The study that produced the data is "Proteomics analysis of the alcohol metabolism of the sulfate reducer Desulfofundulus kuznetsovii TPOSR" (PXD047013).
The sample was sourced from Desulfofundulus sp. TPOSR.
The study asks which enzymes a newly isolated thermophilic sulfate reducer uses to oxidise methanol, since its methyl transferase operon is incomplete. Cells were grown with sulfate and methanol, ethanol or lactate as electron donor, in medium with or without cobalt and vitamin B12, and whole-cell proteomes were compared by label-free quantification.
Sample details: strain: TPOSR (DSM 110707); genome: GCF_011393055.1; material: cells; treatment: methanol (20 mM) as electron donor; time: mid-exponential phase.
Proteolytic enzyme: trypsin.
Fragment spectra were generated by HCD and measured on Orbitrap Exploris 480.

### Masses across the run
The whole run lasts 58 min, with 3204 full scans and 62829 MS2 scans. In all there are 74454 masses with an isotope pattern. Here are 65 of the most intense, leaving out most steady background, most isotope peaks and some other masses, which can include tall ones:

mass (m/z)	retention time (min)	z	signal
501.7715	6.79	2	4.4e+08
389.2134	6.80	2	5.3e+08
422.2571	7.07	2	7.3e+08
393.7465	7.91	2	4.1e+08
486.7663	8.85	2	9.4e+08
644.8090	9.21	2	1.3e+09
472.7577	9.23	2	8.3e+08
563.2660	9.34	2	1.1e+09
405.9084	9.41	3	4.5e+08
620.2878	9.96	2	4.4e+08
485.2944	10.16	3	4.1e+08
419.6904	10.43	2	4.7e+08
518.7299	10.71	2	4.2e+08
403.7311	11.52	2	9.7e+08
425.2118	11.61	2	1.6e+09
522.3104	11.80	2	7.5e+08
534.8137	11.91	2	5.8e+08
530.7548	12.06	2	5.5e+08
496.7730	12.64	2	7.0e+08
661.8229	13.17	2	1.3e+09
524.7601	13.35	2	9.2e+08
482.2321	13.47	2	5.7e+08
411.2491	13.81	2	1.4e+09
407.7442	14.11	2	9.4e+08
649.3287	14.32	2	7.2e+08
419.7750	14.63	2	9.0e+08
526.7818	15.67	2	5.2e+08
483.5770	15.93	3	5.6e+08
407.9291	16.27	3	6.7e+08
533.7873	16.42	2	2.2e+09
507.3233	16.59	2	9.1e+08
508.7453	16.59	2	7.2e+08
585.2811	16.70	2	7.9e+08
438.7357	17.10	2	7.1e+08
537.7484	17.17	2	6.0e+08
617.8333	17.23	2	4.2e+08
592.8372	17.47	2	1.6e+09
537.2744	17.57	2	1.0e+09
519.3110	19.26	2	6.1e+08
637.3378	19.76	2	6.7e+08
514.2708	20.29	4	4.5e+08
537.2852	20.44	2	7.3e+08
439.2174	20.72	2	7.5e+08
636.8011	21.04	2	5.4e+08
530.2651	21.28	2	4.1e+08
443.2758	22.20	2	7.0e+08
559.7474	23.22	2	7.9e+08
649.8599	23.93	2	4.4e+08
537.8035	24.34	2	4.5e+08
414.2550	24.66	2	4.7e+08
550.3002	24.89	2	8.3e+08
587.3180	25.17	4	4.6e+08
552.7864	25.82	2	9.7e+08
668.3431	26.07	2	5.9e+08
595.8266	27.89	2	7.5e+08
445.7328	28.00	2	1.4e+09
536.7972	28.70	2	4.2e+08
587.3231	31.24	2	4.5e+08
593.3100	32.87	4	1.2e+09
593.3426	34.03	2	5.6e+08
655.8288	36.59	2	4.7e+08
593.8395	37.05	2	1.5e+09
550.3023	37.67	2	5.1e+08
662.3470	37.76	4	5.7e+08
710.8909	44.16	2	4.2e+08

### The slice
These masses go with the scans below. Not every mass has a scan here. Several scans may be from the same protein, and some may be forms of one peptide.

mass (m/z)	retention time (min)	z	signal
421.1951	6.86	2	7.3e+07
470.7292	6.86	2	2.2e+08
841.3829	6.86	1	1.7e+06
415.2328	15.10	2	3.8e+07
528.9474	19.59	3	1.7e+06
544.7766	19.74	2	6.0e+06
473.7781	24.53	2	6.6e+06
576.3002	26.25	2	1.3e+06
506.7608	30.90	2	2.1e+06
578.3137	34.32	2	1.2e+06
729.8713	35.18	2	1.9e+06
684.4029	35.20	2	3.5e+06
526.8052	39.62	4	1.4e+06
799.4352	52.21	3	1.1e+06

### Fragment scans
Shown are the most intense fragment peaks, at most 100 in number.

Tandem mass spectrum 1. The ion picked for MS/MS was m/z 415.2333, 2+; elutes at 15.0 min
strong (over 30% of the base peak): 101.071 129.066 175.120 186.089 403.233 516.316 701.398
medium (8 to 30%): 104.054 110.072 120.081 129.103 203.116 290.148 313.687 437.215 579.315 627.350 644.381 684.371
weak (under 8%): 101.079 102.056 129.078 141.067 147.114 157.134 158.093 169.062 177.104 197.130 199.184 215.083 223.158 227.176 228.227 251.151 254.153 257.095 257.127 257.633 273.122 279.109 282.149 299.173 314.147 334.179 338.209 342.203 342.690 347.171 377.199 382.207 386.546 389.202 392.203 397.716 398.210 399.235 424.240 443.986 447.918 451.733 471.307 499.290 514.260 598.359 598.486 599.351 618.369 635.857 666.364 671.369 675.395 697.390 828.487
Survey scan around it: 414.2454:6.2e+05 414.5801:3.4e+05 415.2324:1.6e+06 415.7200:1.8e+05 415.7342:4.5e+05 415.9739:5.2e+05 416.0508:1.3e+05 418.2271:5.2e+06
Proposed sequence: GAGQLLDR (0.99)
From: NADP-reducing hydrogenase subunit HndA (SAMN02745219_01254, A0A1M6EMV7, Desulfofundulus thermosubterraneus)
Labelled peaks:
101.071 a2
129.066 b2
158.093 a3
175.120 y1
186.089 b3
199.184 internal LL-CO
227.176 internal LL
257.127 internal AGQ
273.122 y2-NH3
290.148 y2
299.173 internal GQL
313.687 y5-H2O 2+
314.147 b4
342.203 internal LLD
342.690 y6-NH3 2+
403.233 y3
499.290 y4-NH3
516.316 y4
627.350 y5-NH3
644.381 y5
684.371 y6-NH3
701.398 y6

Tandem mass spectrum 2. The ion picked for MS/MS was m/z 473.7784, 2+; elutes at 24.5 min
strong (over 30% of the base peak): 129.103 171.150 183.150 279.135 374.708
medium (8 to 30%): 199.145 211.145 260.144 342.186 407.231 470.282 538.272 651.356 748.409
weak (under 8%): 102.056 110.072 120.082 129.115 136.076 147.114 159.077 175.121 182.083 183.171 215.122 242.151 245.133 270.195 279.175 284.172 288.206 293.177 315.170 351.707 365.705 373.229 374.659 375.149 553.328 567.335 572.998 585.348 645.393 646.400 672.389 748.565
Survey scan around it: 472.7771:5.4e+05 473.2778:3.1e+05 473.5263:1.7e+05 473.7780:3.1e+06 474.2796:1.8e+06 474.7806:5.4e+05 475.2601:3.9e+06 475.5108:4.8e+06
Proposed sequence: VVPIMKPY (0.99)
From: 3-deoxy-D-arabinoheptulosonate-7-phosphate synthase (SAMN02745219_00384, A0A1M6BBX5, Desulfofundulus thermosubterraneus)
Labelled peaks:
136.076 imm Y
171.150 a2
182.083 y1
183.150 internal PI-CO
199.145 b2
211.145 internal PI
245.133 internal IM
260.144 internal MK
279.135 y2
342.186 internal PIM
373.229 internal IMK
374.708 y6 2+
407.231 y3
470.282 internal PIMK
538.272 y4
567.335 internal PIMKP
651.356 y5
748.409 y6

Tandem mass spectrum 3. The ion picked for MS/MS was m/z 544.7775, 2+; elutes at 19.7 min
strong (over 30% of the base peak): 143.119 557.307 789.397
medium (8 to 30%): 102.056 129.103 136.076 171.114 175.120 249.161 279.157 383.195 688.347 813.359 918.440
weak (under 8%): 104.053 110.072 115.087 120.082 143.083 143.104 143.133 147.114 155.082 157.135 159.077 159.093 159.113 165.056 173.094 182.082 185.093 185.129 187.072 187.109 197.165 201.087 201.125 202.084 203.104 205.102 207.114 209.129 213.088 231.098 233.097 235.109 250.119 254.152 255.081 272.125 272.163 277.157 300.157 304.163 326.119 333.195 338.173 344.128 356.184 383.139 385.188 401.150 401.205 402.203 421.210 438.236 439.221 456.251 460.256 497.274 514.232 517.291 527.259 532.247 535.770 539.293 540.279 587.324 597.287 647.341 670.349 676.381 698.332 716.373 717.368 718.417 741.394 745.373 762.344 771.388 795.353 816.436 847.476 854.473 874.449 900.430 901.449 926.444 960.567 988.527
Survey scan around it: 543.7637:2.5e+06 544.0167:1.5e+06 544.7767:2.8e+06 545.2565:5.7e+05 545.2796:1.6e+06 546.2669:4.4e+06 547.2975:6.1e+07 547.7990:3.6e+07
Proposed sequence: GLETMPGVER (0.99)
From: 3-deoxy-D-arabinoheptulosonate-7-phosphate synthase (SAMN02745219_00384, A0A1M6BBX5, Desulfofundulus thermosubterraneus)
Labelled peaks:
102.056 imm E
104.053 imm M
143.119 a2
155.082 internal PG
171.114 b2
175.120 y1
203.104 internal ET-CO
205.102 internal TM-CO
213.088 internal ET-H2O
231.098 internal ET
233.097 internal TM
254.152 internal PGV
272.163 a3
279.157 y5 2+
300.157 b3
304.163 y2
383.195 b4-H2O
401.205 b4
460.256 y4
514.232 b5-H2O
532.247 b5
535.770 prec-H2O 2+
539.293 y5-H2O
540.279 y5-NH3
557.307 y5
688.347 y6
771.388 y7-H2O
789.397 y7
900.430 y8-H2O
918.440 y8

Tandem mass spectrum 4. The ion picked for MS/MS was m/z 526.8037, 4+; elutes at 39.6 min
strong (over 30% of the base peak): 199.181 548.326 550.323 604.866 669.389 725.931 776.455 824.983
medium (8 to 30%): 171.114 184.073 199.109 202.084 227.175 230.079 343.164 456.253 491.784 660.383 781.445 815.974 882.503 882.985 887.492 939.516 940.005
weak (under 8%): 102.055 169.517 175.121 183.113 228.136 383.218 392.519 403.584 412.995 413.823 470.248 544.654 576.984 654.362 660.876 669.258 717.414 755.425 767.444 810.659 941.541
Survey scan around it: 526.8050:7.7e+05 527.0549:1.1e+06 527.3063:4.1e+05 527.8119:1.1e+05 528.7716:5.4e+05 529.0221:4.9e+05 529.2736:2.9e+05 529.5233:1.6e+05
Proposed sequence: ILNDPTLELLARTALSHAR (0.99)
From: Delta-aminolevulinic acid dehydratase (SAMN02745219_03070, A0A1M6L797, Desulfofundulus thermosubterraneus)
Labelled peaks:
102.055 imm E
171.114 internal PT-CO
175.121 y1
199.109 internal PT
199.181 a2
202.084 internal ND-CO
227.175 b2
228.136 internal LN
230.079 internal ND
343.164 internal LND
383.218 y3
403.584 y11 3+
456.253 b4
470.248 y4
491.784 y9 2+
548.326 y10 2+
550.323 y15 3+
604.866 y11 2+
654.362 y6
660.383 y12-H2O 2+
660.876 y12-NH3 2+
669.389 y12 2+
717.414 b13-NH3 2+
725.931 b13 2+
755.425 y7
767.444 b7
776.455 y14 2+
815.974 y15-H2O 2+
824.983 y15 2+
882.503 y16 2+
939.516 y17 2+

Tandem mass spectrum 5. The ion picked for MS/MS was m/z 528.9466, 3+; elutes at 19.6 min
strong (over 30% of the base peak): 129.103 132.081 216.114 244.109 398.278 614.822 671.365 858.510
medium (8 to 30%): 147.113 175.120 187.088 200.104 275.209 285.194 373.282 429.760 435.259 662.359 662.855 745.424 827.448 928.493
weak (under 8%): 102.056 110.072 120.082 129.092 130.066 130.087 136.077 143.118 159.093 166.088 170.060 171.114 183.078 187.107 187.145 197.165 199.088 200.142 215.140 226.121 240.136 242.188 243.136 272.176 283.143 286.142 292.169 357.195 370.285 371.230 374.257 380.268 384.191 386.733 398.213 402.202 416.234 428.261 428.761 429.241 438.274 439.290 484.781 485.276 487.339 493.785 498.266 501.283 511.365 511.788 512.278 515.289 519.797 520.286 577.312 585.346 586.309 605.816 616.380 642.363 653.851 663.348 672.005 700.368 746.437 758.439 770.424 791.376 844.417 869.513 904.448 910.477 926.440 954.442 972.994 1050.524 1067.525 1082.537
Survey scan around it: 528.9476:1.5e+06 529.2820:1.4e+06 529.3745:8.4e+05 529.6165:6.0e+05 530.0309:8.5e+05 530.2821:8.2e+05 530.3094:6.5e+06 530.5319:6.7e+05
Proposed sequence: GWLGDKTGQGFYKK (0.99)
From: 3-hydroxyacyl-CoA dehydrogenase (SAMN02745219_01818, A0A1M6GSR3, Desulfofundulus thermosubterraneus)
Labelled peaks:
120.082 imm F
129.103 y1-H2O
130.087 y1-NH3
136.077 imm Y
143.118 internal LG-CO
147.113 y1
159.093 imm W
171.114 internal LG
216.114 a2
244.109 b2
275.209 y2
286.142 internal LGD
292.169 internal YK
357.195 b3
402.202 internal GDKT
438.274 y3
519.797 y9-H2O 2+
520.286 y9-NH3 2+
577.312 y10-H2O 2+
585.346 y4
586.309 y10 2+
605.816 y11-H2O 2+
614.822 y11 2+
642.363 y5
662.359 y12-H2O 2+
662.855 y12-NH3 2+
671.365 y12 2+
770.424 y6
827.448 y7
910.477 y8-H2O
926.440 b9-NH3
928.493 y8

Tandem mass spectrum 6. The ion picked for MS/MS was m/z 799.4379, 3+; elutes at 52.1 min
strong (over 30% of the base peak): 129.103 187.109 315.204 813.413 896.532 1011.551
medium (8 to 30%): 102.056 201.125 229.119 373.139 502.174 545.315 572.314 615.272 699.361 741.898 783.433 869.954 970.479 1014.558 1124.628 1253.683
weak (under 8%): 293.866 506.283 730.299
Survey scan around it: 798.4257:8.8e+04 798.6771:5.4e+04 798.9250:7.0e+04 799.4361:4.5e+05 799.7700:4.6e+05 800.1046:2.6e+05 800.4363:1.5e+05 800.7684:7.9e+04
Proposed sequence: EALREIALDIEEGADIIMVKPA (0.99)
From: Delta-aminolevulinic acid dehydratase (SAMN02745219_03070, A0A1M6L797, Desulfofundulus thermosubterraneus)
Labelled peaks:
102.056 a1
187.109 y2
201.125 internal LD-CO
229.119 internal LD
315.204 y3
373.139 internal EGAD
506.283 b9 2+
545.315 y5
572.314 y11 2+
741.898 y14-H2O 2+
783.433 b7
813.413 b15 2+
869.954 b16 2+
896.532 b8
1011.551 b9
1014.558 y10
1124.628 b10
1253.683 b11

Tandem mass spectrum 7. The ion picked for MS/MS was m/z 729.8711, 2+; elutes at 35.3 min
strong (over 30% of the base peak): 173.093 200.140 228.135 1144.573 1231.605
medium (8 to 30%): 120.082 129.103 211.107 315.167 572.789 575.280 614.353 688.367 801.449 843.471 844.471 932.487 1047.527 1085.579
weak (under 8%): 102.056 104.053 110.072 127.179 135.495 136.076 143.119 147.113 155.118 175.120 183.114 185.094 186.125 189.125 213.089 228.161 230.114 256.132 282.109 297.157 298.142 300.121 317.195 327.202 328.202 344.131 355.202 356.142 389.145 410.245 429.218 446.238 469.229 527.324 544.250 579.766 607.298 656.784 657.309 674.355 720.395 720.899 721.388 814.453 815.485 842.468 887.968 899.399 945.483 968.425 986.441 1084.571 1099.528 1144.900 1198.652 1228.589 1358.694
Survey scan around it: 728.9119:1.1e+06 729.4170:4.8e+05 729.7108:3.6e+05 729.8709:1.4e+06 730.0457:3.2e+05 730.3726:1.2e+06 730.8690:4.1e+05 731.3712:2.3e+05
Proposed sequence: NLSPDMLLEEAAR (0.99)
From: Delta-aminolevulinic acid dehydratase (SAMN02745219_03070, A0A1M6L797, Desulfofundulus thermosubterraneus)
Labelled peaks:
102.056 imm E
104.053 imm M
175.120 y1
185.094 internal SP
200.140 a2
211.107 b2-NH3
213.089 internal PD
228.135 b2
282.109 internal SPD-H2O
297.157 b3-H2O
298.142 b3-NH3
300.121 internal SPD
315.167 b3
317.195 y3
344.131 internal PDM
446.238 y4
572.789 y10 2+
575.280 y5
607.298 y11-H2O 2+
688.367 y6
801.449 y7
932.487 y8
1047.527 y9
1144.573 y10
1231.605 y11

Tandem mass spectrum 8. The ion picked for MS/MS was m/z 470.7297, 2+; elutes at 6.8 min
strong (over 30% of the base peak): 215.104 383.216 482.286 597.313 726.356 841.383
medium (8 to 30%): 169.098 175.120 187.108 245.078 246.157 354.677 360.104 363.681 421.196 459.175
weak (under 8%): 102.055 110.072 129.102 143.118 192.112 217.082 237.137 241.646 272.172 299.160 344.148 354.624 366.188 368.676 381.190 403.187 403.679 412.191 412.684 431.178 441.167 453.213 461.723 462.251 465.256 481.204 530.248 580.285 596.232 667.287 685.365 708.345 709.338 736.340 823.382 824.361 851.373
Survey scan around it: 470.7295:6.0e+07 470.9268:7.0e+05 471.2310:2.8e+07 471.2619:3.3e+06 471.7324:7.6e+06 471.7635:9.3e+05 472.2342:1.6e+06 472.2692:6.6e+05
Proposed sequence: VDEDVHAR (0.99)
From: NADP-reducing hydrogenase subunit HndA (SAMN02745219_01254, A0A1M6EMV7, Desulfofundulus thermosubterraneus)
Labelled peaks:
102.055 imm E
110.072 imm H
175.120 y1
187.108 a2
215.104 b2
217.082 internal DE-CO
237.137 internal VH
241.646 y4 2+
245.078 internal DE
246.157 y2
299.160 y5 2+
344.148 b3
354.677 y6-H2O 2+
360.104 internal DED
363.681 y6 2+
366.188 y3-NH3
383.216 y3
412.191 y7-H2O 2+
412.684 y7-NH3 2+
421.196 y7 2+
431.178 a4
441.167 b4-H2O
459.175 b4
461.723 prec-H2O 2+
465.256 y4-NH3
481.204 internal EDVH
482.286 y4
580.285 y5-NH3
597.313 y5
708.345 y6-H2O
726.356 y6
824.361 y7-NH3
841.383 y7

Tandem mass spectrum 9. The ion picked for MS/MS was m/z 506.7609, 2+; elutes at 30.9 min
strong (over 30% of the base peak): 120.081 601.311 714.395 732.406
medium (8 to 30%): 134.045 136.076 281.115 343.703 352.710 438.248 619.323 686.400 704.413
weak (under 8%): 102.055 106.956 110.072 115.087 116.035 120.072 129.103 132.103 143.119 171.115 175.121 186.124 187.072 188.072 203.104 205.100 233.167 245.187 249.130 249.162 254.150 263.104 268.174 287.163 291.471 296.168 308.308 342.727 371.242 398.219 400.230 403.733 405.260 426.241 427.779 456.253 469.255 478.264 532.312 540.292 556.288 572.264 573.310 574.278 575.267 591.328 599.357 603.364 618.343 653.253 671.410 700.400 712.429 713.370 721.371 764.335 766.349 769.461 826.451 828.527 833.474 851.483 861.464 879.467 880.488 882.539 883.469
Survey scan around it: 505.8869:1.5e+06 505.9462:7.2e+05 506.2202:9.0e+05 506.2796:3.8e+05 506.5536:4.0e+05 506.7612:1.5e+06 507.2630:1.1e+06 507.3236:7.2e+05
Proposed sequence: EGIRYIFD (0.99)
From: 3-hydroxyacyl-CoA dehydrogenase (SAMN02745219_01818, A0A1M6GSR3, Desulfofundulus thermosubterraneus)
Labelled peaks:
102.055 a1
116.035 y1-H2O
120.081 imm F
134.045 y1
136.076 imm Y
143.119 internal GI-CO
171.115 internal GI
187.072 b2
263.104 y2-H2O
281.115 y2
438.248 b4-H2O
456.253 b4
591.328 a5
601.311 b5-H2O
619.323 b5
704.413 a6
713.370 y5
714.395 b6-H2O
732.406 b6
826.451 y6
851.483 a7
861.464 b7-H2O
879.467 b7
883.469 y7

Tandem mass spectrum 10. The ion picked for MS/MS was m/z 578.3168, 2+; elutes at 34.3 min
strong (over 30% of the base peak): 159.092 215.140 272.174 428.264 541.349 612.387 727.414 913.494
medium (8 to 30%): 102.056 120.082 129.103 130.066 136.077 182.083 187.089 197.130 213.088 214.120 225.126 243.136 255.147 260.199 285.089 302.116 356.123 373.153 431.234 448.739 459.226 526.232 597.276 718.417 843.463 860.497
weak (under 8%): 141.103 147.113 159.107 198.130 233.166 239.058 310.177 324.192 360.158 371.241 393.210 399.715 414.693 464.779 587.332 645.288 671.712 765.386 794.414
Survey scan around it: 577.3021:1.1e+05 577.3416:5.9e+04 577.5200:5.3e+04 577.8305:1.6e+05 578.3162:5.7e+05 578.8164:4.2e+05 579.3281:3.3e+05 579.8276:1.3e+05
Proposed sequence: ELWDAIGVPR (0.99)
From: 3-hydroxyacyl-CoA dehydrogenase (SAMN02745219_01818, A0A1M6GSR3, Desulfofundulus thermosubterraneus)
Labelled peaks:
102.056 a1
159.092 imm W
197.130 internal VP
215.140 a2
225.126 b2-H2O
243.136 b2
255.147 y2-NH3
272.174 y2
302.116 internal WD
371.241 y3
373.153 internal WDA
428.264 y4
448.739 y8-NH3 2+
526.232 b4-H2O
541.349 y5
597.276 b5-H2O
612.387 y6
727.414 y7
913.494 y8

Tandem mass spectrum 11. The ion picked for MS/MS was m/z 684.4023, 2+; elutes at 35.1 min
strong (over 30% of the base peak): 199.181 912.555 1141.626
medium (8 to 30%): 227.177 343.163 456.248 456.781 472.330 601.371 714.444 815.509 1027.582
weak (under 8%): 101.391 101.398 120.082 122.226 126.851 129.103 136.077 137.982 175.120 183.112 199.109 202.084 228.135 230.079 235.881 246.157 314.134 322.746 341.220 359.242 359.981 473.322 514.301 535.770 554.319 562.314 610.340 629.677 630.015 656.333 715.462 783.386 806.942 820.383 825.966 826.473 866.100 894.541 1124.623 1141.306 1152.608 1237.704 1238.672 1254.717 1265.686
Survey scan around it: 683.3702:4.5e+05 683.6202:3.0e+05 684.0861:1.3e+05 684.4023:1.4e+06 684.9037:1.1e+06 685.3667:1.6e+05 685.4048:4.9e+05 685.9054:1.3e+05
Against scan 4, the neutral mass is about 736.40 Da lighter. The peaks in common include that scan's b2, b4 and y1. Moved by the same mass, divided by the ion's charge: that scan's y15 2+ to 456.781 (y8 2+ here), y16 2+ to 514.301 (y9 2+ here).
Proposed sequence: ILNDPTLELLAR (0.99)
From: Delta-aminolevulinic acid dehydratase (SAMN02745219_03070, A0A1M6L797, Desulfofundulus thermosubterraneus)
Labelled peaks:
175.120 y1
199.109 internal PT
199.181 a2
202.084 internal ND-CO
227.177 b2
228.135 internal LN
230.079 internal ND
246.157 y2
314.134 internal DPT
341.220 b3
343.163 internal LND
359.242 y3
456.248 b4
456.781 y8 2+
472.330 y4
514.301 y9 2+
554.319 internal PTLEL
562.314 y10-H2O 2+
601.371 y5
815.509 y7
894.541 y8-H2O
912.555 y8
1027.582 y9
1141.626 y10
1254.717 y11

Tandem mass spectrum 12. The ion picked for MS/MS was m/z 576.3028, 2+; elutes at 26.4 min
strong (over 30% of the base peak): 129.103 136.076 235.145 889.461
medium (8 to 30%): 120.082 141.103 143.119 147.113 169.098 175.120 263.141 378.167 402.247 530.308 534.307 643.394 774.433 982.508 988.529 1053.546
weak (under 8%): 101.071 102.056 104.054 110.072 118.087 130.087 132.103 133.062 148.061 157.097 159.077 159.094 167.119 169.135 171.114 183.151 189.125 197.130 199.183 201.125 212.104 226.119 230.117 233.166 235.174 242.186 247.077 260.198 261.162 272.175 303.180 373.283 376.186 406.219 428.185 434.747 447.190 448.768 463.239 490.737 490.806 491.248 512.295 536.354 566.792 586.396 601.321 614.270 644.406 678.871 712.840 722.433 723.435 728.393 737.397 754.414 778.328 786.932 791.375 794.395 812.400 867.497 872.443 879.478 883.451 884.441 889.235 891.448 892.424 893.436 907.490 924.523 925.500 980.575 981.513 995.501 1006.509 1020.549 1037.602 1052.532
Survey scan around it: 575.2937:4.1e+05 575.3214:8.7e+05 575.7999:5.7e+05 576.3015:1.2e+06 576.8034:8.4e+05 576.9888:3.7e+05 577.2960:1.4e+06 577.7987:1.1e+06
Proposed sequence: YVDMLQVGAR (0.99)
From: 3-deoxy-D-arabinoheptulosonate-7-phosphate synthase (SAMN02745219_00384, A0A1M6BBX5, Desulfofundulus thermosubterraneus)
Labelled peaks:
101.071 imm Q
104.054 imm M
129.103 internal VG-CO
136.076 imm Y
157.097 internal VG
175.120 y1
235.145 a2
247.077 internal DM
263.141 b2
303.180 y3
378.167 b3
402.247 y4
530.308 y5
643.394 y6
774.433 y7
889.461 y8
988.529 y9

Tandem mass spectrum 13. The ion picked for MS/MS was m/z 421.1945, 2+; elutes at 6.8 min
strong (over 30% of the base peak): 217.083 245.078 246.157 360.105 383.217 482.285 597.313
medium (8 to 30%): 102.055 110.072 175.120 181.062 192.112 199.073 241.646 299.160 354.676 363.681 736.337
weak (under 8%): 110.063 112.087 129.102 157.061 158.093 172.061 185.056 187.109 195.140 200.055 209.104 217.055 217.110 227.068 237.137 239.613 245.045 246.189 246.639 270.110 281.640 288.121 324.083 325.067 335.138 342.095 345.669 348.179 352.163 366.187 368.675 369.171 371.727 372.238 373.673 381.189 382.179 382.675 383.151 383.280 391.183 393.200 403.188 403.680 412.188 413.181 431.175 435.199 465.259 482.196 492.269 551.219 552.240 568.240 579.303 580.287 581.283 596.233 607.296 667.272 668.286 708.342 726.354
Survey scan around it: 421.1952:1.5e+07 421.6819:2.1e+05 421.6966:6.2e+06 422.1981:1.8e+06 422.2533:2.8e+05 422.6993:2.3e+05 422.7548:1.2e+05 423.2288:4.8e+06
Against scan 8, this peptide measures about 99.07 Da lighter. The two peak together, so the shorter may have broken off the longer in the ion source. Recurring here: that scan's y2, y3, y4, y4 2+, y5, y5 2+, y6 and y6 2+. Moved by the same mass: that scan's b3 to 245.078 (b2 here), b4 to 360.105 (b3 here).
Proposed sequence: DEDVHAR (0.99)
From: NADP-reducing hydrogenase subunit HndA (SAMN02745219_01254, A0A1M6EMV7, Desulfofundulus thermosubterraneus)
Labelled peaks:
102.055 imm E
110.072 imm H
112.087 imm R-NH3
158.093 y1-NH3
175.120 y1
209.104 internal HA
217.083 a2
227.068 b2-H2O
237.137 internal VH
241.646 y4 2+
245.078 b2
246.157 y2
299.160 y5 2+
342.095 b3-H2O
352.163 internal DVH
354.676 y6-H2O 2+
360.105 b3
363.681 y6 2+
366.187 y3-NH3
383.217 y3
412.188 prec-H2O 2+
465.259 y4-NH3
482.285 y4
568.240 a5
579.303 y5-H2O
580.287 y5-NH3
596.233 b5
597.313 y5
667.272 b6
708.342 y6-H2O
726.354 y6

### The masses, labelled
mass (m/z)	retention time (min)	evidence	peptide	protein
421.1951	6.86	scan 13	DEDVHAR	NADP-reducing hydrogenase subunit HndA (A0A1M6EMV7)
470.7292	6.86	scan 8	VDEDVHAR	NADP-reducing hydrogenase subunit HndA (A0A1M6EMV7)
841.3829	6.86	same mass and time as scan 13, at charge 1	DEDVHAR	NADP-reducing hydrogenase subunit HndA (A0A1M6EMV7)
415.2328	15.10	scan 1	GAGQLLDR	NADP-reducing hydrogenase subunit HndA (A0A1M6EMV7)
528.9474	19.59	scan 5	GWLGDKTGQGFYKK	3-hydroxyacyl-CoA dehydrogenase (A0A1M6GSR3)
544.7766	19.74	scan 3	GLETMPGVER	3-deoxy-D-arabinoheptulosonate-7-phosphate synthase (A0A1M6BBX5)
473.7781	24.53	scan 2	VVPIMKPY	3-deoxy-D-arabinoheptulosonate-7-phosphate synthase (A0A1M6BBX5)
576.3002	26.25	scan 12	YVDMLQVGAR	3-deoxy-D-arabinoheptulosonate-7-phosphate synthase (A0A1M6BBX5)
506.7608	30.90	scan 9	EGIRYIFD	3-hydroxyacyl-CoA dehydrogenase (A0A1M6GSR3)
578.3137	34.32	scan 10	ELWDAIGVPR	3-hydroxyacyl-CoA dehydrogenase (A0A1M6GSR3)
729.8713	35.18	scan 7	NLSPDMLLEEAAR	Delta-aminolevulinic acid dehydratase (A0A1M6L797)
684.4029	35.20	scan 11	ILNDPTLELLAR	Delta-aminolevulinic acid dehydratase (A0A1M6L797)
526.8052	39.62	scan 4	ILNDPTLELLARTALSHAR	Delta-aminolevulinic acid dehydratase (A0A1M6L797)
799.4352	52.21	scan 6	EALREIALDIEEGADIIMVKPA	Delta-aminolevulinic acid dehydratase (A0A1M6L797)

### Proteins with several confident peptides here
- Scans 1, 8 and 13: 3 peptides of NADP-reducing hydrogenase subunit HndA (SAMN02745219_01254, A0A1M6EMV7, Desulfofundulus thermosubterraneus). These scans cover residues 94-101 and 138-145 of its 160 residues.
- Scans 2, 3 and 12: 3 peptides of 3-deoxy-D-arabinoheptulosonate-7-phosphate synthase (SAMN02745219_00384, A0A1M6BBX5, Desulfofundulus thermosubterraneus). These scans cover residues 52-69 and 177-186 of its 337 residues.
- Scans 4, 6, 7 and 11: 4 peptides of Delta-aminolevulinic acid dehydratase (SAMN02745219_03070, A0A1M6L797, Desulfofundulus thermosubterraneus). These scans cover residues 55-67, 138-156 and 229-250 of its 325 residues.
- Scans 5, 9 and 10: 3 peptides of 3-hydroxyacyl-CoA dehydrogenase (SAMN02745219_01818, A0A1M6GSR3, Desulfofundulus thermosubterraneus). These scans cover residues 295-308, 406-415 and 447-454 of its 807 residues.